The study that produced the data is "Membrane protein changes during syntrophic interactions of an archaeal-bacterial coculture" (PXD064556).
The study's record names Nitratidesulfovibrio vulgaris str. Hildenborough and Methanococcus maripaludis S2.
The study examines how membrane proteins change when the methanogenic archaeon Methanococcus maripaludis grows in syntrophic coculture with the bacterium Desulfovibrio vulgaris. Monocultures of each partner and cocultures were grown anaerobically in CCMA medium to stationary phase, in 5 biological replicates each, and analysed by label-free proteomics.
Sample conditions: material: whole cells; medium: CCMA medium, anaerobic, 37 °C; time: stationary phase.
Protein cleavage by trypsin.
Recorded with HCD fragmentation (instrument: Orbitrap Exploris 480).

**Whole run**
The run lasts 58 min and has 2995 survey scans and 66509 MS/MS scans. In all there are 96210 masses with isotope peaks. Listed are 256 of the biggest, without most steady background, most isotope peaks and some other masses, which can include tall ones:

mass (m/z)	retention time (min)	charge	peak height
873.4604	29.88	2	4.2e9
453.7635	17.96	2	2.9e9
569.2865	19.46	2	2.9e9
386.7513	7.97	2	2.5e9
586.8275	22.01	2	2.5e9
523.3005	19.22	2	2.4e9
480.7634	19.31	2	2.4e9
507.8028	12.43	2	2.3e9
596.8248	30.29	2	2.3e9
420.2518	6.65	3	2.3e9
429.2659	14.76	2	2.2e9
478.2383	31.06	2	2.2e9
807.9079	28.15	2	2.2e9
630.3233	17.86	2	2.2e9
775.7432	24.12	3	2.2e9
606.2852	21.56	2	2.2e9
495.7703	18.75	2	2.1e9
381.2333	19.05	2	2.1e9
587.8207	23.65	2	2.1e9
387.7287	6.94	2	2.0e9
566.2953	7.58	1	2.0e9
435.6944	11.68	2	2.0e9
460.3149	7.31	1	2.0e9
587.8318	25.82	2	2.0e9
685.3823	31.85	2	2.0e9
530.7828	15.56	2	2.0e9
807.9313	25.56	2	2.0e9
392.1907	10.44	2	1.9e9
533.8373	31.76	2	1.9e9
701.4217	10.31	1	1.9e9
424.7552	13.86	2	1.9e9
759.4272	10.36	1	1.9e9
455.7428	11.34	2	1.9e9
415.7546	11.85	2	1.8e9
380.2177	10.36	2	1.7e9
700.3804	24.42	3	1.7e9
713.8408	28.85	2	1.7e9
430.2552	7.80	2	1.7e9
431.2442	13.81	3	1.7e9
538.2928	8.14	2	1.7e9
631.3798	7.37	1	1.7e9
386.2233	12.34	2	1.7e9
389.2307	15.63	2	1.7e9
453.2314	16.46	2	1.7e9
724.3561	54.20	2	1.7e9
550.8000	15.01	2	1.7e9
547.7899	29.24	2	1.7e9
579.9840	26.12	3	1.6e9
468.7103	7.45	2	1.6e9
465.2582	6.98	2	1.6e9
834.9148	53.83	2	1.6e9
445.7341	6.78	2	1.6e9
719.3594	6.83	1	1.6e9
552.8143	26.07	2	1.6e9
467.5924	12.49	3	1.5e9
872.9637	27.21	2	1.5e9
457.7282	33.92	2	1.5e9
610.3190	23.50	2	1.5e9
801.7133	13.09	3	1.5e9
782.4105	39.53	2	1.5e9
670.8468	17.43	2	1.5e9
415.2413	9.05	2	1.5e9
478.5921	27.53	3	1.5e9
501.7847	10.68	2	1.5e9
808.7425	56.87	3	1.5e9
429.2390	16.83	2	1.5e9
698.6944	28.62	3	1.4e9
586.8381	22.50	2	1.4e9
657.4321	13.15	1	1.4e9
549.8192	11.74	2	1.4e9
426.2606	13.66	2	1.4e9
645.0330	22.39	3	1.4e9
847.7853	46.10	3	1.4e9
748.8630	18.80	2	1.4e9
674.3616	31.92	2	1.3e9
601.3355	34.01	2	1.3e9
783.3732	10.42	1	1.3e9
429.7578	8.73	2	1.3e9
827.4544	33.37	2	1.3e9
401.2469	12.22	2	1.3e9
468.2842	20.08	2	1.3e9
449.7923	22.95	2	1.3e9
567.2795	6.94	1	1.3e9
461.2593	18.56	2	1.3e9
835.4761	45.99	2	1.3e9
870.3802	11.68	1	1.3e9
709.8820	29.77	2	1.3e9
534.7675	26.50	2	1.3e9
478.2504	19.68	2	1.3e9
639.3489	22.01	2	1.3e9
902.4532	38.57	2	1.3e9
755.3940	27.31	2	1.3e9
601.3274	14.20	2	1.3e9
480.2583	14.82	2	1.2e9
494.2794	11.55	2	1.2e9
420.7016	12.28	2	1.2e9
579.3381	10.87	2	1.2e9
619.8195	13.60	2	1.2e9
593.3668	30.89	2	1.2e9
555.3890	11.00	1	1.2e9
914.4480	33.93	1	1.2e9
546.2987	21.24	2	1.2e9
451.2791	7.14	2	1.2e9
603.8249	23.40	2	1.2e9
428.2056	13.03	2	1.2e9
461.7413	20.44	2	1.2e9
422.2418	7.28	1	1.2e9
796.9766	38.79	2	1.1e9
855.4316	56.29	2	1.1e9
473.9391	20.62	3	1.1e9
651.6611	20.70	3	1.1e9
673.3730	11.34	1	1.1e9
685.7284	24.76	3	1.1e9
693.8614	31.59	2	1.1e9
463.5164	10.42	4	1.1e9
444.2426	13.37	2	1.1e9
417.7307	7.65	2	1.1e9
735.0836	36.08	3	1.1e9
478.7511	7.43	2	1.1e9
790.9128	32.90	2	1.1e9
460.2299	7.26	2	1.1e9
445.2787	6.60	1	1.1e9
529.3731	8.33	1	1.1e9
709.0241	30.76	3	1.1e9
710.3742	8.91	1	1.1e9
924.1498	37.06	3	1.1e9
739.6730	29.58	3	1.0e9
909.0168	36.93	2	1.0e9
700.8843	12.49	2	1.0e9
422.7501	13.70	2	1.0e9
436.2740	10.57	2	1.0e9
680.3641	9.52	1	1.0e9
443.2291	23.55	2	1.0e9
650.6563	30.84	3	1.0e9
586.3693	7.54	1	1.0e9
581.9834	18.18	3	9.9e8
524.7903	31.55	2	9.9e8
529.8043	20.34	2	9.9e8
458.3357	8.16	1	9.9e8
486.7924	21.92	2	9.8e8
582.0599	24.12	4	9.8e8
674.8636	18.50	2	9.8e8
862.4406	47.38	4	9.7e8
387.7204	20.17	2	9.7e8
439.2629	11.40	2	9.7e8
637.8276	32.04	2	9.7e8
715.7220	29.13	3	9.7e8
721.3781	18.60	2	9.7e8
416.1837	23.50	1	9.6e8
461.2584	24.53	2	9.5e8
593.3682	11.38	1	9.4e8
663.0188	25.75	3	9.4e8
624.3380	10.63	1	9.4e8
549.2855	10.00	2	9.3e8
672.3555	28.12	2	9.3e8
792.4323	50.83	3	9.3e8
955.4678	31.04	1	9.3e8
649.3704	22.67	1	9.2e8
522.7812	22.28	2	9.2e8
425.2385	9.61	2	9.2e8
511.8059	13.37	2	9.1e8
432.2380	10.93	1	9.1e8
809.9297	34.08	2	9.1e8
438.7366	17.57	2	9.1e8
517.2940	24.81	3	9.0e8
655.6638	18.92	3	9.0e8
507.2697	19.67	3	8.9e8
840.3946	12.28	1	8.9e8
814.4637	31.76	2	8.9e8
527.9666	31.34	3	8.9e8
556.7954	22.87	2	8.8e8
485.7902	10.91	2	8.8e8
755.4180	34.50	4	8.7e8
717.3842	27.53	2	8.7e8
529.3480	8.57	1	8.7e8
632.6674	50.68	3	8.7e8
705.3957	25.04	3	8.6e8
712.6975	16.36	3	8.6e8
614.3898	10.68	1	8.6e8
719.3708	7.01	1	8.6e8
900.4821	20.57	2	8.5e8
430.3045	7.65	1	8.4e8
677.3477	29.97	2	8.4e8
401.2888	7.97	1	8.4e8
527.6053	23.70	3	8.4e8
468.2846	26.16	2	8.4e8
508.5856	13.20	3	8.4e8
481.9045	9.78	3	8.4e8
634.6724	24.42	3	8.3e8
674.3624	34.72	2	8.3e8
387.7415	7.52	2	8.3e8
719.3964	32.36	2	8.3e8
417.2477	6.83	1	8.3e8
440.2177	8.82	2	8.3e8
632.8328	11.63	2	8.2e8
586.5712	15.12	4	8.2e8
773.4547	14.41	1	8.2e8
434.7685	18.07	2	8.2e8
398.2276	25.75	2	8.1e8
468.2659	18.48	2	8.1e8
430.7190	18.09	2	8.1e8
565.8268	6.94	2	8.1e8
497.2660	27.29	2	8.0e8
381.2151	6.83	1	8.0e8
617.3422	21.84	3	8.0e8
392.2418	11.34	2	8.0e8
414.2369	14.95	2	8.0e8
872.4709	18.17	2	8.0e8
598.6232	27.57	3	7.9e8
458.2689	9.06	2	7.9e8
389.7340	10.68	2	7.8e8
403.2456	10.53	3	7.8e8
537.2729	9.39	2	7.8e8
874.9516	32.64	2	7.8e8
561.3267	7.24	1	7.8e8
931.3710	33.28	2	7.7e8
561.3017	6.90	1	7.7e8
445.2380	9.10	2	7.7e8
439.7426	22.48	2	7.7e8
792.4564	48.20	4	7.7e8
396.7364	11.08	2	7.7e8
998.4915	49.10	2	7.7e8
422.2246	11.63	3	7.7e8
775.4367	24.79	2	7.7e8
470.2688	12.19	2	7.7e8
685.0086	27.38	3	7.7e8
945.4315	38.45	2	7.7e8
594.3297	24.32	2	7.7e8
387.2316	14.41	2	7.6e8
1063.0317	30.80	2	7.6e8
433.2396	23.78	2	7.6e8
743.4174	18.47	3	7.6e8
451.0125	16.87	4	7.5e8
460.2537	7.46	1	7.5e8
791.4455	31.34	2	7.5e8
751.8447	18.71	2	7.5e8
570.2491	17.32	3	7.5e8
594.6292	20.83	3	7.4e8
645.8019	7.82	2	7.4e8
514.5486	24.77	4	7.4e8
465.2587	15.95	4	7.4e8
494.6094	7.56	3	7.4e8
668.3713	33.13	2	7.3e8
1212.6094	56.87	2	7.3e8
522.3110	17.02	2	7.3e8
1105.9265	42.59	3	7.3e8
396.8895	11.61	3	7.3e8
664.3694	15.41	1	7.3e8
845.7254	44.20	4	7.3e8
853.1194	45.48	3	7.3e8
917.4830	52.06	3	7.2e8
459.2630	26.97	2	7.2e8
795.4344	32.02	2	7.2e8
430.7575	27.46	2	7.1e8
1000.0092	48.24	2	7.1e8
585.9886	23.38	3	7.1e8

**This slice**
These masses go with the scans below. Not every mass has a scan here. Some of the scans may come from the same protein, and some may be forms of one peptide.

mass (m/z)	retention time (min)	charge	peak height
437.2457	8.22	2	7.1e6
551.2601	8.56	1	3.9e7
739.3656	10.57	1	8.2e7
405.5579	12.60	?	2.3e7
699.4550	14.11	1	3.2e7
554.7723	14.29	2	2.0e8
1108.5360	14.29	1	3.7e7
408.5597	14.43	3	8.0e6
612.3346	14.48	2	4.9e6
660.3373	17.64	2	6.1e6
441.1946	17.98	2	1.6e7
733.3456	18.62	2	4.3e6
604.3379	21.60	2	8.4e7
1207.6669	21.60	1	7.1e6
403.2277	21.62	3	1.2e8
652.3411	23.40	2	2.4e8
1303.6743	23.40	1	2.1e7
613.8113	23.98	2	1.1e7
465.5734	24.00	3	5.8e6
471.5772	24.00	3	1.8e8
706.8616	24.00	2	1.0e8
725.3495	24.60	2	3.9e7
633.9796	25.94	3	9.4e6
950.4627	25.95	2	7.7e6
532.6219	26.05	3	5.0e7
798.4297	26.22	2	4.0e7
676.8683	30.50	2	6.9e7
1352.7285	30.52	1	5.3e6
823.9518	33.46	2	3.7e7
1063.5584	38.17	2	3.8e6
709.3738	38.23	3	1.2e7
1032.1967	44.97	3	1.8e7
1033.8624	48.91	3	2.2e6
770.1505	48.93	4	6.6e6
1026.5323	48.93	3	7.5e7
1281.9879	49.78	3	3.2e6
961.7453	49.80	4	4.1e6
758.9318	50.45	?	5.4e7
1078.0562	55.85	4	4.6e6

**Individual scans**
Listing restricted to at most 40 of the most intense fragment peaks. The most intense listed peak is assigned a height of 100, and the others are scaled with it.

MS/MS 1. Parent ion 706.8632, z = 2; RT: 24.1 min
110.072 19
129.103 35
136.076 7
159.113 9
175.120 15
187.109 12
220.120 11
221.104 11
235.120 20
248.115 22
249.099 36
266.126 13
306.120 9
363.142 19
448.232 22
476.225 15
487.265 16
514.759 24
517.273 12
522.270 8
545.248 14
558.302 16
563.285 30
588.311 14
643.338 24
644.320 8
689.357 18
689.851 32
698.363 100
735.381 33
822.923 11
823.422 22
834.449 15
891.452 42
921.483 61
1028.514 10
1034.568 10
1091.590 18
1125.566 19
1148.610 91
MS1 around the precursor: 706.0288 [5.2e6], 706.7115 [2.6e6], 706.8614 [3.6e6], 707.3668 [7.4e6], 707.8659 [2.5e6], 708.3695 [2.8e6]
Candidate: SVTPHWFAPGTGR (99%)
Matched peaks: 110.072 = Imm-H | 159.113 = a2 | 175.120 = y1 | 187.109 = b2 | 487.265 = y5 | 514.759 = y9++ | 522.270 = b5 | 558.302 = y6 | 563.285 = y10++ | 891.452 = y8 | 1028.514 = y9 | 1125.566 = y10

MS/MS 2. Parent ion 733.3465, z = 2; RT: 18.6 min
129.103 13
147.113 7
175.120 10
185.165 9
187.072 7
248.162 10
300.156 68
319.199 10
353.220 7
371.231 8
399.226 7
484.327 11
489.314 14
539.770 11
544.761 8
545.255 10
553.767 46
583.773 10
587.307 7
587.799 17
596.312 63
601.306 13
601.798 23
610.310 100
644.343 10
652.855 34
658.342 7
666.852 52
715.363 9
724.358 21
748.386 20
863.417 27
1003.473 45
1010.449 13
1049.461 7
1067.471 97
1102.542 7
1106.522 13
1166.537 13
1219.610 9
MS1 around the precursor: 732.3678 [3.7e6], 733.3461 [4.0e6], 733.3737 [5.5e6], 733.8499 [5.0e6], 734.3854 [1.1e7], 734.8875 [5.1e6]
Candidate: ADLVGM[+15.9949]DGSDGLATK (99%)
Matched peaks: 129.103 = y1-H2O | 147.113 = y1 | 187.072 = b2 | 248.162 = y2 | 300.156 = b3 | 319.199 = y3 | 371.231 = a4 | 399.226 = b4 | 583.773 = y12++ | 587.307 = y6-NH3 | 748.386 = y8 | 863.417 = y9 | 1003.473 = y11-CH4SO | 1010.449 = y10 | 1049.461 = y11-H2O | 1067.471 = y11 | 1102.542 = y12-CH4SO | 1166.537 = y12

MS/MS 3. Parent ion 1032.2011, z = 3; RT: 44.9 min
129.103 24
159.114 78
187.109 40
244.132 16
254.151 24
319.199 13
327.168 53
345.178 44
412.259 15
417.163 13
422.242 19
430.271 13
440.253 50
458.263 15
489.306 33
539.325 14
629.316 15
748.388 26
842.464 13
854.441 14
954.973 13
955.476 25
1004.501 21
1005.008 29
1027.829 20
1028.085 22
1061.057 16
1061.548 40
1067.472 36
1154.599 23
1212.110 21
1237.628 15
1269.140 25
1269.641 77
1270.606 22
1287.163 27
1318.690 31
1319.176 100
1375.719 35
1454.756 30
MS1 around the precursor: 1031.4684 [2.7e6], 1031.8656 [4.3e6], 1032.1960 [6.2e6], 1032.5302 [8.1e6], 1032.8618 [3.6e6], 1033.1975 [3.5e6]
Candidate: SVGTIVDDSVIVSDIKADLVGM[+15.9949]DGSDGLATK at M+1 (90%)
Matched peaks: 129.103 = y1-H2O | 159.114 = a2 | 187.109 = b2 | 244.132 = b3 | 319.199 = y3 | 327.168 = b4-H2O | 345.178 = b4 | 417.163 = VDDS internal | 430.271 = a5 | 440.253 = b5-H2O | 458.263 = b5 | 489.306 = y5 | 539.325 = b6-H2O | 748.388 = y8 | 954.973 = y19++ | 955.476 = b10-H2O | 1004.501 = y20++ | 1005.008 = y20++ M+1 | 1067.472 = y11

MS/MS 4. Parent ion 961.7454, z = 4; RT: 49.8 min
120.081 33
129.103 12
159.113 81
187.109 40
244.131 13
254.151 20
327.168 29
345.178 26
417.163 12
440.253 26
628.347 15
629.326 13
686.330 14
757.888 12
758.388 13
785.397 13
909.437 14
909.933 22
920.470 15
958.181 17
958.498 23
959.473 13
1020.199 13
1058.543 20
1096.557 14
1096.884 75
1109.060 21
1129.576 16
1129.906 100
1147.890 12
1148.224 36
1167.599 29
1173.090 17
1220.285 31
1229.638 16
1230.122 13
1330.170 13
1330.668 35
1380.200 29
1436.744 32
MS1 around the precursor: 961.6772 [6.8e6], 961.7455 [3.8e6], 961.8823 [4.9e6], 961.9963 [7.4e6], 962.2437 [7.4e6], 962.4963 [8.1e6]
Candidate: SVGTIVDDSVIVSDIKADLVGMDGSDGLATKVYSFGGR (90%)
Matched peaks: 120.081 = Imm-F | 159.113 = a2 | 187.109 = b2 | 244.131 = b3 | 327.168 = b4-H2O | 345.178 = b4 | 417.163 = VDDS internal | 440.253 = b5-H2O | 628.347 = y12++ | 686.330 = y6 | 757.888 = y15++ | 758.388 = y15++ M+1 | 785.397 = y7 | 909.437 = y18++ | 909.933 = y18++ M+1 | 1096.557 = y32+++ | 1129.576 = y33+++ | 1330.170 = y26++ | 1330.668 = y26++ M+1 | 1380.200 = b28++

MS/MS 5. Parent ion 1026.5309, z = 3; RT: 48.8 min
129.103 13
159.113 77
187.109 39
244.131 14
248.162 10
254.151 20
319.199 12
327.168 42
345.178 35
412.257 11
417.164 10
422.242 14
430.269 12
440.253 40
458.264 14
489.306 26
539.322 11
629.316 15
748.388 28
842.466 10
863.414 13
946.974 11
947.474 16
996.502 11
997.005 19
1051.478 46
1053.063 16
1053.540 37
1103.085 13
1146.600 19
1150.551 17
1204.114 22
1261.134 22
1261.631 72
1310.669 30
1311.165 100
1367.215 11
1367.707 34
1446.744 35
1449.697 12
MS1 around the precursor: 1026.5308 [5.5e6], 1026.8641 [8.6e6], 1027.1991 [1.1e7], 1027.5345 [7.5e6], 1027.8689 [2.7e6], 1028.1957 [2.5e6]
Against scan 4, the neutral mass is about 766.38 Da lighter. Recurring here: scan 4's b2, b3 and b4. Shifted by that mass, divided by the ion's charge: scan 4's y26++ to 946.974 (y19++ here).
Candidate: SVGTIVDDSVIVSDIKADLVGMDGSDGLATK (99%)
Matched peaks: 129.103 = y1-H2O | 159.113 = a2 | 187.109 = b2 | 244.131 = b3 | 248.162 = y2 | 319.199 = y3 | 327.168 = b4-H2O | 345.178 = b4 | 417.164 = VDDS internal | 430.269 = a5 | 440.253 = b5-H2O | 458.264 = b5 | 489.306 = y5 | 539.322 = b6-H2O | 748.388 = y8 | 863.414 = y9 | 946.974 = y19++ | 947.474 = y19++ M+1 | 996.502 = y20++ | 997.005 = y20++ M+1 | 1051.478 = y11 | 1150.551 = y12 | 1261.134 = y25++ | 1310.669 = y26++ | 1367.215 = y27++ | 1449.697 = y15

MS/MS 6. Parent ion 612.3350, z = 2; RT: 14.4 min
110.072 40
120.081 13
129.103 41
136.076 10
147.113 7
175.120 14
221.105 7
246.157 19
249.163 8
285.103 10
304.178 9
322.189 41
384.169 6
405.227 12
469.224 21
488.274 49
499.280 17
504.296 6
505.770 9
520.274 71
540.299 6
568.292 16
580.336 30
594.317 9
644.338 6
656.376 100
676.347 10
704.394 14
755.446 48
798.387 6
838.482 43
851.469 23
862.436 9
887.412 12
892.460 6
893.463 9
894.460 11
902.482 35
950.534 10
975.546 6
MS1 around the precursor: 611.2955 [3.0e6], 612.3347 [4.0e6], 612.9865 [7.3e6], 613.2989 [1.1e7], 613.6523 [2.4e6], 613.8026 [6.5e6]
Candidate: ALHM[+15.9949]VPLAEAR (99%)
Matched peaks: 110.072 = Imm-H | 175.120 = y1 | 246.157 = y2 | 285.103 = HM[+15.9949] internal | 304.178 = b3-H2O | 322.189 = b3 | 384.169 = HM[+15.9949]V internal | 405.227 = b4-CH4SO | 469.224 = b4 | 488.274 = y9-CH4SO++ | 504.296 = b5-CH4SO | 520.274 = y9++ | 540.299 = a5 | 568.292 = b5 | 580.336 = prec-CH4SO++ | 656.376 = y6 | 755.446 = y7 | 838.482 = y8-CH4SO | 902.482 = y8 | 975.546 = y9-CH4SO

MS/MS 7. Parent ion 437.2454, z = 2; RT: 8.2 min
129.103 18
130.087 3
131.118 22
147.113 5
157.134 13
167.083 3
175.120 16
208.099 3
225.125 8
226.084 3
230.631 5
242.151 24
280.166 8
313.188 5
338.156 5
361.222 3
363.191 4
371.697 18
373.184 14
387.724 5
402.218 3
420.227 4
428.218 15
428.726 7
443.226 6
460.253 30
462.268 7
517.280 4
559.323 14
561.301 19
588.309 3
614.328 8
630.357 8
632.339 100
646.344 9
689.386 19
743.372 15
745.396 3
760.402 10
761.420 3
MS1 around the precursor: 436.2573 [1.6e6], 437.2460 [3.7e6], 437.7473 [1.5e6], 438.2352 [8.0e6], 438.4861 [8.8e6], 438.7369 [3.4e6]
Candidate: LQATPSTR (99%)
Matched peaks: 175.120 = y1 | 225.125 = b2-NH3 | 230.631 = y4++ | 242.151 = b2 | 313.188 = b3 | 371.697 = y7-H2O++ | 443.226 = y4-NH3 | 460.253 = y4 | 561.301 = y5 | 614.328 = y6-H2O | 632.339 = y6 | 743.372 = y7-NH3 | 760.402 = y7

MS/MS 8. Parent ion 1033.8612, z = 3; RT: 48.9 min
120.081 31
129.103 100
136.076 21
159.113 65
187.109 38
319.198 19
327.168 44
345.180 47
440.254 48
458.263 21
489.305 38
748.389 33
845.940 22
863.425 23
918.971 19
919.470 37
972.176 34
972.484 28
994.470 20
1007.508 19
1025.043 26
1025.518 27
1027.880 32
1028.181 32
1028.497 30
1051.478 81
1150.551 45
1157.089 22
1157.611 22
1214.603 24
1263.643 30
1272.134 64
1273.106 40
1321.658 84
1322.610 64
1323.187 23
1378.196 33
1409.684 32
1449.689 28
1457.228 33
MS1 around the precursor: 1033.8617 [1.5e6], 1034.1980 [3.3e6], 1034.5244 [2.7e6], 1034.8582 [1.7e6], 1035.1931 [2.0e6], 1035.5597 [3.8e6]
Compared with scan 5, this peptide measures about 21.99 Da heavier. Recurring here: that scan's b5, y3, y5, y8, y9, y11, y12 and y15. Moved by the same mass, divided by the ion's charge: that scan's y20++ to 1007.508, y25++ to 1272.134, y26++ to 1321.658, y27++ to 1378.196.
Candidate: SVGTIVDDSVIVSDIKADLVGMDGSDGLATK and a sodium ion in place of a proton (+21.982 Da), position not fixed by the fragments (90%)
Matched peaks: 129.103 = y1-H2O | 159.113 = a2 | 187.109 = b2 | 319.198 = y3 | 327.168 = b4-H2O | 345.180 = b4 | 440.254 = b5-H2O | 458.263 = b5 | 489.305 = y5 | 748.389 = y8 | 845.940 = y17++ | 863.425 = y9 | 918.971 = b18++ | 919.470 = b18++ M+1 | 1007.508 = y20++ | 1025.043 = b20++ | 1028.181 = prec-NH3+++ | 1051.478 = y11 | 1150.551 = y12 | 1157.089 = y23++ | 1214.603 = y24++ | 1263.643 = y13 | 1272.134 = y25++ | 1321.658 = y26++ | 1378.196 = y27++ | 1409.684 = b14 | 1449.689 = y15 | 1457.228 = y29++

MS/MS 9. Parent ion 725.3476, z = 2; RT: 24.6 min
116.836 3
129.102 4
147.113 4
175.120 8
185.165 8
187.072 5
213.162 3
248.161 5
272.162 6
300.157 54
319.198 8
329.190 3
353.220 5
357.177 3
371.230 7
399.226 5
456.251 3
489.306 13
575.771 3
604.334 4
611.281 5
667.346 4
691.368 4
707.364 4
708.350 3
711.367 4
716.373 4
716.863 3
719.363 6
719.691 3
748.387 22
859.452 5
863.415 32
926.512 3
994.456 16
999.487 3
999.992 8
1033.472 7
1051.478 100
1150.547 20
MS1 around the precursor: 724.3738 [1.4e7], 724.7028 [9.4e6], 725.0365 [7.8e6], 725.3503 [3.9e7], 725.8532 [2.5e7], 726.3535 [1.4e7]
Compared with scan 2, the neutral mass is about 16.00 Da lighter. Recurring here: that scan's b2, b3, b4, y1, y2, y3, y8 and y9. Shifted by that mass, divided by the ion's charge: scan 2's y10 to 994.456, y11 to 1051.478, y12 to 1150.547, y12++ to 575.771.
Candidate: ADLVGMDGSDGLATK (90%)
Matched peaks: 129.102 = y1-H2O | 147.113 = y1 | 185.165 = LV-CO internal | 187.072 = b2 | 213.162 = LV internal | 248.161 = y2 | 272.162 = a3 | 300.157 = b3 | 319.198 = y3 | 357.177 = DGLA internal | 371.230 = a4 | 399.226 = b4 | 456.251 = b5 | 489.306 = y5 | 575.771 = y12++ | 604.334 = y6 | 691.368 = y7 | 748.387 = y8 | 863.415 = y9 | 994.456 = y10 | 1033.472 = y11-H2O | 1051.478 = y11 | 1150.547 = y12

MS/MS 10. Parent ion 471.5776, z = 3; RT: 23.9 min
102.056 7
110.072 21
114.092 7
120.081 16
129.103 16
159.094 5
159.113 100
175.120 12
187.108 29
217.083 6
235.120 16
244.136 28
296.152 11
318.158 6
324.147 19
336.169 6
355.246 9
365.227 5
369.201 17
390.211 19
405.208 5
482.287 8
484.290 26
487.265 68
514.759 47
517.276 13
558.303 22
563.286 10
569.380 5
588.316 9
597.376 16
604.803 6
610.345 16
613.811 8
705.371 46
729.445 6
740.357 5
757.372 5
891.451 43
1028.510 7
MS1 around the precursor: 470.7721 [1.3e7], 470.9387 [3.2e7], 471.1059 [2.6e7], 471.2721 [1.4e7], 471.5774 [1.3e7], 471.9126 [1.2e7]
Same neutral mass as scan 1, in a different charge state and at about the same time. Shared peaks include that scan's b2, y1, y5, y6, y8, y9, y9++ and y10++.
Candidate: SVTPHWFAPGTGR (99%)
Matched peaks: 110.072 = Imm-H | 120.081 = Imm-F | 159.094 = Imm-W | 159.113 = a2 | 175.120 = y1 | 187.108 = b2 | 235.120 = PH internal | 244.136 = y5++ | 296.152 = HW-CO internal | 318.158 = TPH-H2O internal | 324.147 = HW internal | 336.169 = TPH internal | 390.211 = y4 | 487.265 = y5 | 514.759 = y9++ | 558.303 = y6 | 563.286 = y10++ | 604.803 = y11-H2O++ | 613.811 = y11++ | 705.371 = y7 | 891.451 = y8 | 1028.510 = y9

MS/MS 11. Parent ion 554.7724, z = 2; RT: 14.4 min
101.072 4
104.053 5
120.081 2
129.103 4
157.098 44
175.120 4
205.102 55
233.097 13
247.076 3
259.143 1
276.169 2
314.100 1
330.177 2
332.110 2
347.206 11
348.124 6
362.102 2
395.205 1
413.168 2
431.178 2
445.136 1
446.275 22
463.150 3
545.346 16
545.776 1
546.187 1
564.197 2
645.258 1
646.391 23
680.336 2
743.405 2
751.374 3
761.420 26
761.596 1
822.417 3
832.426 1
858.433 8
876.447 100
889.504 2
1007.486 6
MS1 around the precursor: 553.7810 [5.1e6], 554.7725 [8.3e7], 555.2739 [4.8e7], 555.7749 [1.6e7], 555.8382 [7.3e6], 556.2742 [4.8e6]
Candidate: TMDDTVVATR (99%)
Matched peaks: 104.053 = Imm-M | 175.120 = y1 | 205.102 = a2 | 233.097 = b2 | 247.076 = MD internal | 259.143 = y2-NH3 | 276.169 = y2 | 314.100 = DDT-H2O internal | 330.177 = y3-NH3 | 332.110 = DDT internal | 347.206 = y3 | 348.124 = b3 | 362.102 = MDD internal | 431.178 = DDTV internal | 445.136 = b4-H2O | 446.275 = y4 | 463.150 = b4 | 545.346 = y5 | 546.187 = b5-H2O | 564.197 = b5 | 645.258 = b6-H2O | 646.391 = y6 | 743.405 = y7-H2O | 761.420 = y7 | 858.433 = y8-H2O | 876.447 = y8 | 1007.486 = y9

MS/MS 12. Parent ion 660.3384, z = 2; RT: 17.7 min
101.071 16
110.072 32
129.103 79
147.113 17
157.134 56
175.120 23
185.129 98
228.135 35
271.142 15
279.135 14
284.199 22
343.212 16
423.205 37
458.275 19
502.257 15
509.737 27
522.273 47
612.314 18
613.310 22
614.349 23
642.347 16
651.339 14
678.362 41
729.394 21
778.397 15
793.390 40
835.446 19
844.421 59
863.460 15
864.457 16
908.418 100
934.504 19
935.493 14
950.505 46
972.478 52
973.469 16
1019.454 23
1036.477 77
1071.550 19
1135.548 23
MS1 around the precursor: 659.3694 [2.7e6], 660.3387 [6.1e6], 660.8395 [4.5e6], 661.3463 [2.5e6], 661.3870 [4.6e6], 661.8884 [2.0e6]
Candidate: ALVQDDGVVTM[+15.9949]R (99%)
Matched peaks: 101.071 = Imm-Q | 157.134 = a2 | 175.120 = y1 | 185.129 = b2 | 228.135 = VQ internal | 284.199 = b3 | 423.205 = y3 | 458.275 = y4-CH4SO | 509.737 = y9-H2O++ | 522.273 = y4 | 651.339 = prec-H2O++ | 678.362 = y6 | 729.394 = y7-CH4SO | 793.390 = y7 | 844.421 = y8-CH4SO | 908.418 = y8 | 972.478 = y9-CH4SO | 1019.454 = y9-NH3 | 1036.477 = y9 | 1071.550 = y10-CH4SO | 1135.548 = y10

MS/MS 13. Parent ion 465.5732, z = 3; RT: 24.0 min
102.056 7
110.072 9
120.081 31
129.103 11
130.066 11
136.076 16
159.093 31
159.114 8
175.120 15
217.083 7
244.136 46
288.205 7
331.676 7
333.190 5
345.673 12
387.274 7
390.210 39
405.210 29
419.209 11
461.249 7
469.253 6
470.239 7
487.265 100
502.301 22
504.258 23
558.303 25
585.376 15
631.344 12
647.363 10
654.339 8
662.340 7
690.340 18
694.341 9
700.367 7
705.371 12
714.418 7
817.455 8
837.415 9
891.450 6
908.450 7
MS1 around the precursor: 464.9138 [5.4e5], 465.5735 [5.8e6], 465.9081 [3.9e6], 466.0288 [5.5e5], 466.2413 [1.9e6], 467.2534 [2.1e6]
Compared with scan 10, this peptide measures about 18.01 Da lighter. The peaks in common include scan 10's y1, y4, y5, y5++, y6, y7 and y8.
Candidate: SVT[-18.0106]PHWFAPGTGR (75%) or S[-18.0106]VTPHWFAPGTGR (10%)
Matched peaks (first sequence): 110.072 = Imm-H | 120.081 = Imm-F | 159.093 = Imm-W | 159.114 = a2 | 175.120 = y1 | 244.136 = y5++ | 333.190 = y3 | 345.673 = b6++ | 390.210 = y4 | 419.209 = b7++ | 469.253 = y5-H2O | 470.239 = y5-NH3 | 487.265 = y5 | 504.258 = b5 | 558.303 = y6 | 654.339 = y12++ | 662.340 = a6 | 690.340 = b6 | 705.371 = y7 | 837.415 = b7 | 891.450 = y8 | 908.450 = b8

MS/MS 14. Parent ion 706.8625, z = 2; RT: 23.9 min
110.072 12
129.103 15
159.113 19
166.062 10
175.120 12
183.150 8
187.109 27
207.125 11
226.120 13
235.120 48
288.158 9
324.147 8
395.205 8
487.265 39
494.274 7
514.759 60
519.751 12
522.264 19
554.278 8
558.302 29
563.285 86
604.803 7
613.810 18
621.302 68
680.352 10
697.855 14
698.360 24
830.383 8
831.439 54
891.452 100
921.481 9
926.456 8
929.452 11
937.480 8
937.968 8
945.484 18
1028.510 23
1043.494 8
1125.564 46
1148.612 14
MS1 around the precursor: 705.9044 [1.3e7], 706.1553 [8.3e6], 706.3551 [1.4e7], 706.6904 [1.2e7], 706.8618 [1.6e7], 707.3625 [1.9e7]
The same neutral mass as scan 10, at another charge and at about the same time. Recurring here: scan 10's y1, y5, y6, y8, y9, y9++, y10++ and y11++.
Candidate: SVTPHWFAPGTGR (99%)
Matched peaks: 110.072 = Imm-H | 159.113 = a2 | 175.120 = y1 | 187.109 = b2 | 207.125 = PH-CO internal | 226.120 = APG internal | 235.120 = PH internal | 288.158 = b3 | 324.147 = HW internal | 487.265 = y5 | 494.274 = a5 | 514.759 = y9++ | 522.264 = b5 | 554.278 = y10-H2O++ | 558.302 = y6 | 563.285 = y10++ | 604.803 = y11-H2O++ | 613.810 = y11++ | 697.855 = prec-H2O++ | 698.360 = prec-H2O++ M+1 | 891.452 = y8 | 926.456 = b8 | 1028.510 = y9 | 1125.564 = y10
Likely also present: GSVPFNKNDNVNPLPEGYR/3 at m/z 706.36, with 395.205 = y3 | 621.302 = y5 | 831.439 = y7 | 945.484 = y8

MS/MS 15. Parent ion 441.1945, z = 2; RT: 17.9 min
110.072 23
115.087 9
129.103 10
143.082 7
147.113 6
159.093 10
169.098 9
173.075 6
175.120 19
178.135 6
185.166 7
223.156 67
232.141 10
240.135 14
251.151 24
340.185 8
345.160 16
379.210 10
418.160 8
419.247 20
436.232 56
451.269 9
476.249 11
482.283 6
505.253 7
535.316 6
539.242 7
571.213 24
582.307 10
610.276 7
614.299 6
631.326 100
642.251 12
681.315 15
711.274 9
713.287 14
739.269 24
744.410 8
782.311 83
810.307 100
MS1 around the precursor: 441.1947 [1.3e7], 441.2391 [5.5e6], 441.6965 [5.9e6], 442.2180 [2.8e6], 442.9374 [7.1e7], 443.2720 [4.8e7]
Candidate: unidentified

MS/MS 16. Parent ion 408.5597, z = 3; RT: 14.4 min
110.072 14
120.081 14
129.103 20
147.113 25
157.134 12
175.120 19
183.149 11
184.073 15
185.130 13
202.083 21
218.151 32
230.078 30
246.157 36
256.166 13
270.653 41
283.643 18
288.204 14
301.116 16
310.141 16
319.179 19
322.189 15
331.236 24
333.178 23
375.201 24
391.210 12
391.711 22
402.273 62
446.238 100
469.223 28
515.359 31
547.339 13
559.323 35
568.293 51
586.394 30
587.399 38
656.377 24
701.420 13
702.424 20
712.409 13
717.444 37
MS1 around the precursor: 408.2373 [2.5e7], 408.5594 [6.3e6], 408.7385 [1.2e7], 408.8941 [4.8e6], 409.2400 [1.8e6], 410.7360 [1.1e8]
Same neutral mass as scan 6, at another charge and at about the same time. Recurring here: that scan's b3, b4, b5, y1, y2 and y6.
Candidate: ALHM[+15.9949]VPLAEAR (99%)
Matched peaks: 110.072 = Imm-H | 157.134 = a2 | 175.120 = y1 | 185.130 = b2 | 246.157 = y2 | 322.189 = b3 | 333.178 = b6++ | 375.201 = y3 | 446.238 = y4 | 469.223 = b4 | 559.323 = y5 | 568.293 = b5 | 656.377 = y6

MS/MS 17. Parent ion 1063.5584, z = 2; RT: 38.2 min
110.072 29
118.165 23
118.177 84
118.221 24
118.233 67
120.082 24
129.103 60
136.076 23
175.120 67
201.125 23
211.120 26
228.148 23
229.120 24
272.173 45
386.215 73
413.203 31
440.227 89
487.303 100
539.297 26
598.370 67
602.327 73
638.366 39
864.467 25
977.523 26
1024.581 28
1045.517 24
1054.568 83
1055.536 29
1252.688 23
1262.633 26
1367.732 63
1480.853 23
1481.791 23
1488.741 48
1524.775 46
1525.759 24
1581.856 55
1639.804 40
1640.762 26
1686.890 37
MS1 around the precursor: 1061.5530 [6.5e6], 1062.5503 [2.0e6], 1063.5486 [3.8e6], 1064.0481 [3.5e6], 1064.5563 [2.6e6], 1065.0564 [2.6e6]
Candidate: ARPDVVPEGVEFIDDIAQR (99%)
Matched peaks: 120.082 = Imm-F | 175.120 = y1 | 201.125 = VE-CO internal | 211.120 = b2-NH3 | 228.148 = b2 | 229.120 = VE internal | 440.227 = b4 | 487.303 = y4 | 539.297 = b5 | 602.327 = y5 | 638.366 = b6 | 864.467 = b8 | 977.523 = y8 | 1262.633 = y11 | 1488.741 = y13 | 1524.775 = b14 | 1639.804 = b15 | 1686.890 = y15

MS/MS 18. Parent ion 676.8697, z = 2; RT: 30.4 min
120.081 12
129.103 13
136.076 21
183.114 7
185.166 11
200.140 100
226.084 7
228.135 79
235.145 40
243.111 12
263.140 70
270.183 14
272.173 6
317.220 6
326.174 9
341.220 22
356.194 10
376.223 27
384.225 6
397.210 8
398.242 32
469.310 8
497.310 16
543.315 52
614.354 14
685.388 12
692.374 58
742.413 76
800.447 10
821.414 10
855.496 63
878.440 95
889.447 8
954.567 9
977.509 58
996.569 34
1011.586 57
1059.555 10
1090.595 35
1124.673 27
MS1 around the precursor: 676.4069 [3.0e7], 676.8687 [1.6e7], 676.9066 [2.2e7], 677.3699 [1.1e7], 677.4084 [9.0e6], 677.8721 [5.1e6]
Candidate: VYLVGEPSVSFR (90%)
Matched peaks: 120.081 = Imm-F | 136.076 = Imm-Y | 235.145 = a2 | 263.140 = b2 | 270.183 = LVG internal | 376.223 = b3 | 692.374 = y6 | 821.414 = y7 | 878.440 = y8 | 977.509 = y9 | 1090.595 = y10
Likely also present: NIIGVIGAAPEVAK/2 at m/z 676.41, with 228.135 = b2 | 317.220 = y3 | 341.220 = b3 | 398.242 = b4 | 497.310 = b5 | 543.315 = y5 | 614.354 = y6 | 685.388 = y7 | 742.413 = y8 | 855.496 = y9 | 954.567 = y10 | 1011.586 = y11 | 1124.673 = y12

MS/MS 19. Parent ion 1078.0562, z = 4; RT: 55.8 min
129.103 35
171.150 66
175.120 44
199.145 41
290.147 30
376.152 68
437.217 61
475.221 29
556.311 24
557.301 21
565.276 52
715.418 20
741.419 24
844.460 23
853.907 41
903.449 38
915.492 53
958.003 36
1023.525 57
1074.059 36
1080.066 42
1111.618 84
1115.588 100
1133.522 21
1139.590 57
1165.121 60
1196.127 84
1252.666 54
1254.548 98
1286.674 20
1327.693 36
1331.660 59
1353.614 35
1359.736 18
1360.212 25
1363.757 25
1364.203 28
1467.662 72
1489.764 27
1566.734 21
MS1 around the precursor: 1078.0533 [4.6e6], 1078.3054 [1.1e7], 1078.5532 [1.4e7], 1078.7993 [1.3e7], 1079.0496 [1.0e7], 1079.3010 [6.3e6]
Candidate: VVTGTLADMKDAEPYDVIIMNNLIEHVTDPVAELEQAVR (90%)
Matched peaks: 171.150 = a2 | 175.120 = y1 | 199.145 = b2 | 376.152 = PYD internal | 475.221 = PYDV internal | 556.311 = y10++ | 715.418 = y6 | 844.460 = y7 | 853.907 = b16++ | 903.449 = b17++ | 915.492 = y8 | 1074.059 = y19++ | 1111.618 = y10 | 1139.590 = y20++ | 1196.127 = y21++ | 1252.666 = y22++ | 1327.693 = y12 | 1331.660 = b13 | 1359.736 = y24++ | 1489.764 = y26++

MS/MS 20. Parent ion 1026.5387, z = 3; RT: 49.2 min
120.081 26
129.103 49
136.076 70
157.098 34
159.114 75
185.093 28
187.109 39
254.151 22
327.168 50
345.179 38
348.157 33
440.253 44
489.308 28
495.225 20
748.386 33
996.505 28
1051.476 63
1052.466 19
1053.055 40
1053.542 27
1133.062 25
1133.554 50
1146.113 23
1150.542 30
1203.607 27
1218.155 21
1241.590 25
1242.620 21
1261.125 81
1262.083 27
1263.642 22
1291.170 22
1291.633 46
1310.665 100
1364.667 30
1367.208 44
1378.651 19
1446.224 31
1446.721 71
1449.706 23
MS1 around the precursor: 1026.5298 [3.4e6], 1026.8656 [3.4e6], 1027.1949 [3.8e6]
The same precursor as scan 5 and at about the same time. The peaks in common include that scan's y8, y11, y12, y15, y20++, y25++, y26++ and y27++.
Candidate: SVGTIVDDSVIVSDIKADLVGMDGSDGLATK (90%)
Matched peaks: 129.103 = y1-H2O | 157.098 = VG internal | 159.114 = a2 | 187.109 = b2 | 327.168 = b4-H2O | 345.179 = b4 | 440.253 = b5-H2O | 489.308 = y5 | 748.386 = y8 | 996.505 = y20++ | 1051.476 = y11 | 1053.055 = y21++ | 1146.113 = y23++ | 1150.542 = y12 | 1203.607 = y24++ | 1261.125 = y25++ | 1263.642 = y13 | 1310.665 = y26++ | 1367.208 = y27++ | 1378.651 = y14 | 1446.224 = y29++ | 1446.721 = y29++ M+1 | 1449.706 = y15

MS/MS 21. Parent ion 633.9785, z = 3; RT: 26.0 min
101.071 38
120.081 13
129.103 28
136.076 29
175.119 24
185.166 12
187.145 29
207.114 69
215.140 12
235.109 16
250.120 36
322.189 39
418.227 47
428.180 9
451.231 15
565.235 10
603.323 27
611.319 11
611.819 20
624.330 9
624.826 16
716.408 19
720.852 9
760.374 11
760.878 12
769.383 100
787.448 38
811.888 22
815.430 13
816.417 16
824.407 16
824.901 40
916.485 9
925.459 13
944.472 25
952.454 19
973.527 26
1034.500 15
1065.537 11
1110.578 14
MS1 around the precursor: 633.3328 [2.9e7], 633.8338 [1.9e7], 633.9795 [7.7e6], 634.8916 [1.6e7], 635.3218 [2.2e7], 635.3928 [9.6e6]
Candidate: SFQPNTDHWALSVQNR (99%)
Matched peaks: 101.071 = Imm-Q | 120.081 = Imm-F | 175.119 = y1 | 207.114 = a2 | 235.109 = b2 | 428.180 = PNTD internal | 565.235 = PNTDH internal | 603.323 = y5 | 716.408 = y6 | 720.852 = y12++ | 760.374 = y13-H2O++ | 760.878 = y13-H2O++ M+1 | 769.383 = y13++ | 787.448 = y7 | 824.407 = y14-H2O++ | 824.901 = y14-NH3++ | 973.527 = y8 | 1110.578 = y9

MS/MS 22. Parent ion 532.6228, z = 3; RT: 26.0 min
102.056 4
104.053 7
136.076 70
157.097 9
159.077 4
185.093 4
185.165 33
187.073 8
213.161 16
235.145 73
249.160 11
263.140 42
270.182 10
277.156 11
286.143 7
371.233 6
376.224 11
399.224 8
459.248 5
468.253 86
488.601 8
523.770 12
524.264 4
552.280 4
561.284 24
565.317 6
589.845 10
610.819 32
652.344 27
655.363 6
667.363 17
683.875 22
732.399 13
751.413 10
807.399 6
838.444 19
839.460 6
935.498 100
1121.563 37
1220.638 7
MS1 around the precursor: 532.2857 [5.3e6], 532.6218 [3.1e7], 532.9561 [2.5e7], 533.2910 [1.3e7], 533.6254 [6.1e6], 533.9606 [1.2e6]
Relative to scan 18, the neutral mass is about 243.12 Da heavier. Shared peaks include scan 18's b2 and b3. Shifted by that mass: that scan's y6 to 935.498 (y8 here), y8 to 1121.563 (y10 here), y9 to 1220.638 (y11 here).
Candidate: VYLVGEPSVSFRDK (99%)
Matched peaks: 102.056 = Imm-E | 136.076 = Imm-Y | 157.097 = VG internal | 159.077 = GE-CO internal | 185.093 = PS internal | 185.165 = LV-CO internal | 187.073 = GE internal | 213.161 = LV internal | 235.145 = a2 | 249.160 = YL-CO internal | 263.140 = b2 | 270.182 = LVG internal | 277.156 = YL internal | 286.143 = VGE internal | 376.224 = b3 | 399.224 = LVGE internal | 459.248 = y8-H2O++ | 468.253 = y8++ | 523.770 = y9-H2O++ | 524.264 = y9-NH3++ | 552.280 = y10-H2O++ | 561.284 = y10++ | 565.317 = y4 | 610.819 = y11++ | 652.344 = y5 | 667.363 = y12++ | 751.413 = y6 | 838.444 = y7 | 935.498 = y8 | 1121.563 = y10 | 1220.638 = y11

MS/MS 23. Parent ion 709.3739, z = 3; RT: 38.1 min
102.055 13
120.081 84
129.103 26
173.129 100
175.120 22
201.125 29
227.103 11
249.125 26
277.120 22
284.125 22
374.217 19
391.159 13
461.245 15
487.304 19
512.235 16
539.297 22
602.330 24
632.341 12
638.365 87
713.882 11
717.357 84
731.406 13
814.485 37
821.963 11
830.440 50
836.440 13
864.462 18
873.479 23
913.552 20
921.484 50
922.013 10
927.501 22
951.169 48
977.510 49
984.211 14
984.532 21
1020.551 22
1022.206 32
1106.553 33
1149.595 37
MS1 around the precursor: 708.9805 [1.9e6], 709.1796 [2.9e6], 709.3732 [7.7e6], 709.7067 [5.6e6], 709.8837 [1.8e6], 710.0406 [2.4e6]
The same neutral mass as scan 17, in a different charge state and at about the same time. Recurring here: that scan's b5, b6, b8, y1, y4, y5 and y8.
Candidate: ARPDVVPEGVEFIDDIAQR (99%)
Matched peaks: 102.055 = Imm-E | 120.081 = Imm-F | 175.120 = y1 | 227.103 = PE internal | 249.125 = EF-CO internal | 277.120 = EF internal | 284.125 = PEG internal | 374.217 = y3 | 461.245 = b9++ | 487.304 = y4 | 512.235 = PEGVE internal | 539.297 = b5 | 602.330 = y5 | 638.365 = b6 | 717.357 = y6 | 830.440 = y7 | 864.462 = b8 | 921.484 = b9 | 977.510 = y8 | 1020.551 = b10 | 1106.553 = y9 | 1149.595 = b11

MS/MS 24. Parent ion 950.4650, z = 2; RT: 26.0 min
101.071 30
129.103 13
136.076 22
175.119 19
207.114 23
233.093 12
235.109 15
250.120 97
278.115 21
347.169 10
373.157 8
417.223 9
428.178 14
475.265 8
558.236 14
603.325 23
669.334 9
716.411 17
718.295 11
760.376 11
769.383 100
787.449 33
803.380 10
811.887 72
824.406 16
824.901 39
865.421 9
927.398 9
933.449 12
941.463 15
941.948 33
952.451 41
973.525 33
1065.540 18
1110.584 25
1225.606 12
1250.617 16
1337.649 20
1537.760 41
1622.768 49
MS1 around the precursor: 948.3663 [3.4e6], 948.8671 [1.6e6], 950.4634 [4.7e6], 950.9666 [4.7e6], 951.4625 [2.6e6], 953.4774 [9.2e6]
Same neutral mass as scan 21, at another charge and at about the same time. The peaks in common include scan 21's b2, y1, y5, y6, y7, y8, y9 and y13++.
Candidate: SFQPNTDHWALSVQNR (99%)
Matched peaks: 101.071 = Imm-Q | 175.119 = y1 | 207.114 = a2 | 235.109 = b2 | 417.223 = y3 | 428.178 = PNTD internal | 603.325 = y5 | 716.411 = y6 | 760.376 = y13-H2O++ | 769.383 = y13++ | 787.449 = y7 | 824.406 = y14-H2O++ | 824.901 = y14-NH3++ | 927.398 = b8 | 941.463 = prec-H2O++ | 941.948 = prec-NH3++ | 973.525 = y8 | 1110.584 = y9 | 1225.606 = y10 | 1537.760 = y13

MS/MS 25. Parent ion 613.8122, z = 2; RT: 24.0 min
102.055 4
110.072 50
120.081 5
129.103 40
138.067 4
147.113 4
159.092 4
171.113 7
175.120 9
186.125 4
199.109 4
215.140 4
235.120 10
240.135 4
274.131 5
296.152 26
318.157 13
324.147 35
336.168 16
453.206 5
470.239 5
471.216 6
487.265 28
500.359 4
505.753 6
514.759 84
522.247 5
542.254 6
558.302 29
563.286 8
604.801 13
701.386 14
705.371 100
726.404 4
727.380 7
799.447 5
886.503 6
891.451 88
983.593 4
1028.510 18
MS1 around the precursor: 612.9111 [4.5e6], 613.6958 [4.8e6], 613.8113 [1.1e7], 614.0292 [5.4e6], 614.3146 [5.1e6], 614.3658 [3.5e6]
Against scan 14, this peptide measures about 186.10 Da lighter. The two peak together, so the shorter may have broken off the longer in the ion source. Recurring here: that scan's y1, y5, y6, y8, y9, y9++ and y10++. Moved by the same mass: that scan's b5 to 336.168 (b3 here).
Candidate: TPHWFAPGTGR (99%)
Matched peaks: 110.072 = Imm-H | 120.081 = Imm-F | 159.092 = Imm-W | 171.113 = a2 | 175.120 = y1 | 199.109 = b2 | 235.120 = PH internal | 296.152 = HW-CO internal | 318.157 = b3-H2O | 324.147 = HW internal | 336.168 = b3 | 470.239 = y5-NH3 | 471.216 = HWF internal | 487.265 = y5 | 505.753 = y9-H2O++ | 514.759 = y9++ | 522.247 = b4 | 542.254 = HWFA internal | 558.302 = y6 | 563.286 = y10++ | 604.801 = prec-H2O++ | 705.371 = y7 | 891.451 = y8 | 1028.510 = y9

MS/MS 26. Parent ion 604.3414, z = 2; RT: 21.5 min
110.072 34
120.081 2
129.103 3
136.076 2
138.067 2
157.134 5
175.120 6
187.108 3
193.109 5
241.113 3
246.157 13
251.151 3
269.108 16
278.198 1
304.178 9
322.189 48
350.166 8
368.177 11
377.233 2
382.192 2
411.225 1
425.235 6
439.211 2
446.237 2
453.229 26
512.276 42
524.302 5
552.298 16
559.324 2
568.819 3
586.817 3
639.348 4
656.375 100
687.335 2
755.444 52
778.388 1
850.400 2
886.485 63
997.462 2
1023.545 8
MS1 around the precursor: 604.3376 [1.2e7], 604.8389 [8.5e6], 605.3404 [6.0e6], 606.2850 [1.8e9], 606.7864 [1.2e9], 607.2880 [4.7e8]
Against scan 6, the neutral mass is about 15.99 Da lighter. The peaks in common include that scan's b3, y1, y2, y6 and y7. Moved by the same mass, divided by the ion's charge: scan 6's b4 to 453.229, b5 to 552.298, y8 to 886.485, y9++ to 512.276.
Candidate: ALHMVPLAEAR (99%)
Matched peaks: 110.072 = Imm-H | 157.134 = a2 | 175.120 = y1 | 241.113 = HM-CO internal | 246.157 = y2 | 251.151 = LH internal | 269.108 = HM internal | 304.178 = b3-H2O | 322.189 = b3 | 368.177 = HMV internal | 382.192 = LHM internal | 411.225 = PLAE internal | 425.235 = a4 | 446.237 = y4 | 453.229 = b4 | 512.276 = y9++ | 524.302 = a5 | 552.298 = b5 | 559.324 = y5 | 568.819 = y10++ | 639.348 = y6-NH3 | 656.375 = y6 | 755.444 = y7 | 886.485 = y8 | 1023.545 = y9

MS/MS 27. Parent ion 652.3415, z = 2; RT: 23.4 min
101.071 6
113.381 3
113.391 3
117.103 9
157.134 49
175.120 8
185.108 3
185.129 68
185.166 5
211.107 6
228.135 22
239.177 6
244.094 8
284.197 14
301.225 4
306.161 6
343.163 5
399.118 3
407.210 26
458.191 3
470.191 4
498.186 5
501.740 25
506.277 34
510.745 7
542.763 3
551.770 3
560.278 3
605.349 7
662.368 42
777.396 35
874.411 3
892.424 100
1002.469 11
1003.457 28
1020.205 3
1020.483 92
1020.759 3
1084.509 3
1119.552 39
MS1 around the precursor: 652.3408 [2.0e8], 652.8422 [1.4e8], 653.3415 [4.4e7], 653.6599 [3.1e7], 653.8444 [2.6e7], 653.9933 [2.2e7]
Against scan 12, this peptide measures about 15.99 Da lighter. The peaks in common include scan 12's b2, b3 and y1. Shifted by that mass: scan 12's y3 to 407.210, y4 to 506.277, y6 to 662.368, y7 to 777.396, y8 to 892.424.
Candidate: ALVQDDGVVTMR (99%)
Matched peaks: 101.071 = Imm-Q | 157.134 = a2 | 175.120 = y1 | 185.129 = b2 | 228.135 = VQ internal | 244.094 = QD internal | 284.197 = b3 | 306.161 = y2 | 343.163 = VQD internal | 407.210 = y3 | 458.191 = VQDD internal | 501.740 = y9-H2O++ | 506.277 = y4 | 510.745 = y9++ | 551.770 = y10-NH3++ | 560.278 = y10++ | 605.349 = y5 | 662.368 = y6 | 777.396 = y7 | 874.411 = y8-H2O | 892.424 = y8 | 1002.469 = y9-H2O | 1003.457 = y9-NH3 | 1020.483 = y9 | 1119.552 = y10

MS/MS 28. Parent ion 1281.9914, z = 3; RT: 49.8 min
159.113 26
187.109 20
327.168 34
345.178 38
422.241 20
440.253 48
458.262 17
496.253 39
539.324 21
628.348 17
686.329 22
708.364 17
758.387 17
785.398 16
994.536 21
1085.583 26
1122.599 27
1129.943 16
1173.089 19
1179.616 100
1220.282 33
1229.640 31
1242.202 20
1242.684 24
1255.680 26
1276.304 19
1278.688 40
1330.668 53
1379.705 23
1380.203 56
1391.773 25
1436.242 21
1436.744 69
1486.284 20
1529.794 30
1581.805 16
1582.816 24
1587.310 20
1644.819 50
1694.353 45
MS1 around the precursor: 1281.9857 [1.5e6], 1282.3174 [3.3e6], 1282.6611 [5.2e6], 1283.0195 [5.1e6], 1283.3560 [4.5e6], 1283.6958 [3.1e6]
The same neutral mass as scan 4, at another charge and at about the same time. Shared peaks include that scan's b2, b4, b28++, y6, y7 and y12++.
Candidate: SVGTIVDDSVIVSDIKADLVGMDGSDGLATKVYSFGGR (60%)
Matched peaks: 159.113 = a2 | 187.109 = b2 | 327.168 = b4-H2O | 345.178 = b4 | 440.253 = b5-H2O | 458.262 = b5 | 539.324 = b6-H2O | 628.348 = y12++ | 686.329 = y6 | 785.398 = y7 | 1085.583 = y10 | 1255.680 = y12 | 1276.304 = prec-NH3+++ | 1379.705 = y27++ | 1380.203 = b28++ | 1436.242 = y28++
Likely also present: ILYGGSVKPDNAAELLSLDNVDGLLVGGASLQAVSFSR/3 at m/z 1282.69, with 496.253 = y4 | 994.536 = y9 | 1122.599 = y11 | 1179.616 = y12 | 1278.688 = y13 | 1391.773 = y14

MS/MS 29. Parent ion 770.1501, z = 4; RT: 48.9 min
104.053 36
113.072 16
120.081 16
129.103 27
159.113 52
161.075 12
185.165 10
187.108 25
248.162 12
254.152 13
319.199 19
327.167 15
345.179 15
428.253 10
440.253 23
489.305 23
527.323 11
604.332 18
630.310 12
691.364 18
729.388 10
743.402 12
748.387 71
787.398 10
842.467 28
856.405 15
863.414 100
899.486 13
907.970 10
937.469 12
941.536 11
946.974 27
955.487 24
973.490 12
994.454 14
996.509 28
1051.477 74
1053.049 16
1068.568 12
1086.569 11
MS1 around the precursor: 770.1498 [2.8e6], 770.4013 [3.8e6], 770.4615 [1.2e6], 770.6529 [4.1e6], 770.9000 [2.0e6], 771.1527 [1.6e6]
Same neutral mass as scan 5, at another charge and at about the same time. Recurring here: scan 5's y2, y3, y5, y8, y9, y11, y19++ and y20++.
Candidate: SVGTIVDDSVIVSDIKADLVGMDGSDGLATK (99%)
Matched peaks: 104.053 = Imm-M | 129.103 = y1-H2O | 159.113 = a2 | 187.108 = b2 | 248.162 = y2 | 319.199 = y3 | 327.167 = b4-H2O | 345.179 = b4 | 428.253 = DIKA internal | 440.253 = b5-H2O | 489.305 = y5 | 604.332 = y6 | 691.364 = y7 | 748.387 = y8 | 856.405 = b9-H2O | 863.414 = y9 | 907.970 = b18++ | 946.974 = y19++ | 973.490 = b10 | 994.454 = y10 | 996.509 = y20++ | 1051.477 = y11 | 1053.049 = y21++ | 1068.568 = b11-H2O | 1086.569 = b11

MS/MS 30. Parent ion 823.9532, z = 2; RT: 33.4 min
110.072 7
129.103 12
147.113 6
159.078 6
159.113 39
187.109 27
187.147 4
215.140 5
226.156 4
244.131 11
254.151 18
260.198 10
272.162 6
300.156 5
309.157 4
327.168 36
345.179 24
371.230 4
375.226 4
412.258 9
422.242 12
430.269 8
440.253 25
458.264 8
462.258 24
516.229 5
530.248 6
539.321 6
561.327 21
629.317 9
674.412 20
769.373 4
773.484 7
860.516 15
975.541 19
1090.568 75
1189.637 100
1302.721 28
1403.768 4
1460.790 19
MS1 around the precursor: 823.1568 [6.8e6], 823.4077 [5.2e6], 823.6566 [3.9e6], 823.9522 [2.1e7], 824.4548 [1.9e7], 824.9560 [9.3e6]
Against scan 5, the neutral mass is about 1430.68 Da lighter. Recurring here: scan 5's b2, b3, b4 and b5.
Candidate: SVGTIVDDSVIVSDIK (99%)
Matched peaks: 129.103 = y1-H2O | 147.113 = y1 | 159.078 = GT internal | 159.113 = a2 | 187.109 = b2 | 187.147 = TI-CO internal | 215.140 = TI internal | 244.131 = b3 | 254.151 = GTI-H2O internal | 260.198 = y2 | 272.162 = GTI internal | 327.168 = b4-H2O | 345.179 = b4 | 371.230 = VGTI internal | 375.226 = y3 | 430.269 = a5 | 440.253 = b5-H2O | 458.264 = b5 | 462.258 = y4 | 539.321 = b6-H2O | 561.327 = y5 | 674.412 = y6 | 769.373 = b8-H2O | 773.484 = y7 | 860.516 = y8 | 975.541 = y9 | 1090.568 = y10 | 1189.637 = y11 | 1302.721 = y12 | 1403.768 = y13 | 1460.790 = y14

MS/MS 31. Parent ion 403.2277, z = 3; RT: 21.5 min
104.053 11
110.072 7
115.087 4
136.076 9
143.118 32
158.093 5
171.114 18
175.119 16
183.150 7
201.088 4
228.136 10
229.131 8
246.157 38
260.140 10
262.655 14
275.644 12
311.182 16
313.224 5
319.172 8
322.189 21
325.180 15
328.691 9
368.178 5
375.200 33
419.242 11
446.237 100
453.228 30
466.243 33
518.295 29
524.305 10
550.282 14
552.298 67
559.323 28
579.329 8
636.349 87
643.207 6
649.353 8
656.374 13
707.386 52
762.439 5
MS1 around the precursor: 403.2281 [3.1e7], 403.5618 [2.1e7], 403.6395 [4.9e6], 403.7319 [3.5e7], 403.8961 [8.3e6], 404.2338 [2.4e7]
The same neutral mass as scan 26, at another charge and at about the same time. Shared peaks include scan 26's b3, b4, b5, y1, y2, y4, y5 and y6.
Candidate: ALHMVPLAEAR (99%)
Matched peaks: 104.053 = Imm-M | 110.072 = Imm-H | 158.093 = y1-NH3 | 175.119 = y1 | 201.088 = AE internal | 229.131 = y2-NH3 | 246.157 = y2 | 322.189 = b3 | 325.180 = b6++ | 328.691 = y6++ | 368.178 = HMV internal | 375.200 = y3 | 446.237 = y4 | 453.228 = b4 | 524.305 = a5 | 552.298 = b5 | 559.323 = y5 | 649.353 = b6 | 656.374 = y6 | 762.439 = b7
Likely also present: VAGLFSGR/2 at m/z 403.73, with 171.114 = b2 | 228.136 = b3 | 319.172 = y3 | 466.243 = y4 | 579.329 = y5 | 636.349 = y6 | 707.386 = y7

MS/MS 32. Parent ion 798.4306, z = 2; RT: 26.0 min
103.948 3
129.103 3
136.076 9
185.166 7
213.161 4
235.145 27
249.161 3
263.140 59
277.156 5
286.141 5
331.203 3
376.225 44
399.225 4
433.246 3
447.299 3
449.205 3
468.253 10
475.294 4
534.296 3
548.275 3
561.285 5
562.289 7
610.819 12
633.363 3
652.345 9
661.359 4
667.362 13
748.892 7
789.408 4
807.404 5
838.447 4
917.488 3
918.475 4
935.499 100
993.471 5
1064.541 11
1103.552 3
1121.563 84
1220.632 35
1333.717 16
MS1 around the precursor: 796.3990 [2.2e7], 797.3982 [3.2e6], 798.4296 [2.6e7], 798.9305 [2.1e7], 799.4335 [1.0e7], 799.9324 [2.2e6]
Same neutral mass as scan 22, in a different charge state and at about the same time. Shared peaks include that scan's y7, y8, y8++, y10, y10++, y11, y11++ and y12++.
Candidate: VYLVGEPSVSFRDK (99%)
Matched peaks: 129.103 = y1-H2O | 136.076 = Imm-Y | 185.166 = LV-CO internal | 213.161 = LV internal | 235.145 = a2 | 249.161 = YL-CO internal | 263.140 = b2 | 277.156 = YL internal | 286.141 = VGE internal | 376.225 = b3 | 399.225 = LVGE internal | 433.246 = YLVG internal | 447.299 = a4 | 468.253 = y8++ | 475.294 = b4 | 561.285 = y10++ | 610.819 = y11++ | 633.363 = a6 | 652.345 = y5 | 661.359 = b6 | 667.362 = y12++ | 748.892 = y13++ | 838.447 = y7 | 917.488 = y8-H2O | 918.475 = y8-NH3 | 935.499 = y8 | 1064.541 = y9 | 1103.552 = y10-H2O | 1121.563 = y10 | 1220.632 = y11 | 1333.717 = y12

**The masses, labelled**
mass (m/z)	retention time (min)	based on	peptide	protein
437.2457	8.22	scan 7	LQATPSTR	Conserved domain protein (Q726T9)
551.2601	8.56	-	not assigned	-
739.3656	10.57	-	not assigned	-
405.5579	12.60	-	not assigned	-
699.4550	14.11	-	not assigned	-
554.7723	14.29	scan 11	TMDDTVVATR	Transporter, putative (Q72E13)
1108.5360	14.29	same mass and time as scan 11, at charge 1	TMDDTVVATR	Transporter, putative (Q72E13)
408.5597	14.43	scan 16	ALHM[+15.9949]VPLAEAR	cooF
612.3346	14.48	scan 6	ALHM[+15.9949]VPLAEAR	cooF
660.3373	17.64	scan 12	ALVQDDGVVTM[+15.9949]R	cooF
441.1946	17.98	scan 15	not assigned	-
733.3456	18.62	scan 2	ADLVGM[+15.9949]DGSDGLATK	Transporter, putative (Q72E13)
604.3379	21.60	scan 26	ALHMVPLAEAR	cooF
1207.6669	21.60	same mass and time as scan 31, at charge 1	ALHMVPLAEAR	cooF
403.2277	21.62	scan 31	ALHMVPLAEAR	cooF
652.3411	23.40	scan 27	ALVQDDGVVTMR	cooF
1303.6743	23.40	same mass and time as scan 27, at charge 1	ALVQDDGVVTMR	cooF
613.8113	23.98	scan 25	TPHWFAPGTGR	Transporter, putative (Q72E13)
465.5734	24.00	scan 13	SVT[-18.0106]PHWFAPGTGR (site uncertain)	Transporter, putative (Q72E13)
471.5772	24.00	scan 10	SVTPHWFAPGTGR	Transporter, putative (Q72E13)
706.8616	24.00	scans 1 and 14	SVTPHWFAPGTGR	Transporter, putative (Q72E13)
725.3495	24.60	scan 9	ADLVGMDGSDGLATK	Transporter, putative (Q72E13)
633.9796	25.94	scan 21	SFQPNTDHWALSVQNR	Conserved domain protein (Q726T9)
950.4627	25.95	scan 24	SFQPNTDHWALSVQNR	Conserved domain protein (Q726T9)
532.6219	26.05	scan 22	VYLVGEPSVSFRDK	Transporter, putative (Q72E13)
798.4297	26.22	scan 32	VYLVGEPSVSFRDK	Transporter, putative (Q72E13)
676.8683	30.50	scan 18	VYLVGEPSVSFR	Transporter, putative (Q72E13)
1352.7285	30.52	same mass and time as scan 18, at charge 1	VYLVGEPSVSFR	Transporter, putative (Q72E13)
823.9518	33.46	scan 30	SVGTIVDDSVIVSDIK	Transporter, putative (Q72E13)
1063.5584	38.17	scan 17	ARPDVVPEGVEFIDDIAQR	Conserved domain protein (Q726T9)
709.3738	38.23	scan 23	ARPDVVPEGVEFIDDIAQR	Conserved domain protein (Q726T9)
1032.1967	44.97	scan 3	SVGTIVDDSVIVSDIKADLVGM[+15.9949]DGSDGLATK at M+1	Transporter, putative (Q72E13)
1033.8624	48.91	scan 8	SVGTIVDDSVIVSDIKADLVGMDGSDGLATK and a sodium ion in place of a proton (+21.982 Da), position not fixed by the fragments	Transporter, putative (Q72E13)
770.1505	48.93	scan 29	SVGTIVDDSVIVSDIKADLVGMDGSDGLATK	Transporter, putative (Q72E13)
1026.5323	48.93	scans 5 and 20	SVGTIVDDSVIVSDIKADLVGMDGSDGLATK	Transporter, putative (Q72E13)
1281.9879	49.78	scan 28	SVGTIVDDSVIVSDIKADLVGMDGSDGLATKVYSFGGR (uncertain)	Transporter, putative (Q72E13), if the peptide is right
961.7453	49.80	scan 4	SVGTIVDDSVIVSDIKADLVGMDGSDGLATKVYSFGGR	Transporter, putative (Q72E13)
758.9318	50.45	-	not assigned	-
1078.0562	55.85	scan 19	VVTGTLADMKDAEPYDVIIMNNLIEHVTDPVAELEQAVR	Conserved domain protein (Q726T9)

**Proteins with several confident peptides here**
- Scans 1, 2, 3, 4, 5, 8, 9, 10, 11, 13, 14, 18, 20, 22, 25, 29, 30 and 32: 9 peptides of Transporter, putative (DVU_0766, Q72E13, Nitratidesulfovibrio vulgaris). These scans cover residues 31-82 and 95-117 of its 176 residues. Scan 28 may belong here too.
- Scans 6, 12, 16, 26, 27 and 31: 2 peptides of Iron-sulfur protein CooF (cooF, Q729Q6, Nitratidesulfovibrio vulgaris). These scans cover residues 79-90 and 159-169 of its 173 residues.
- Scans 7, 17, 19, 21, 23 and 24: 4 peptides of Conserved domain protein (DVU_3017, Q726T9, Nitratidesulfovibrio vulgaris). These scans cover residues 114-132, 140-178 and 237-260 of its 302 residues.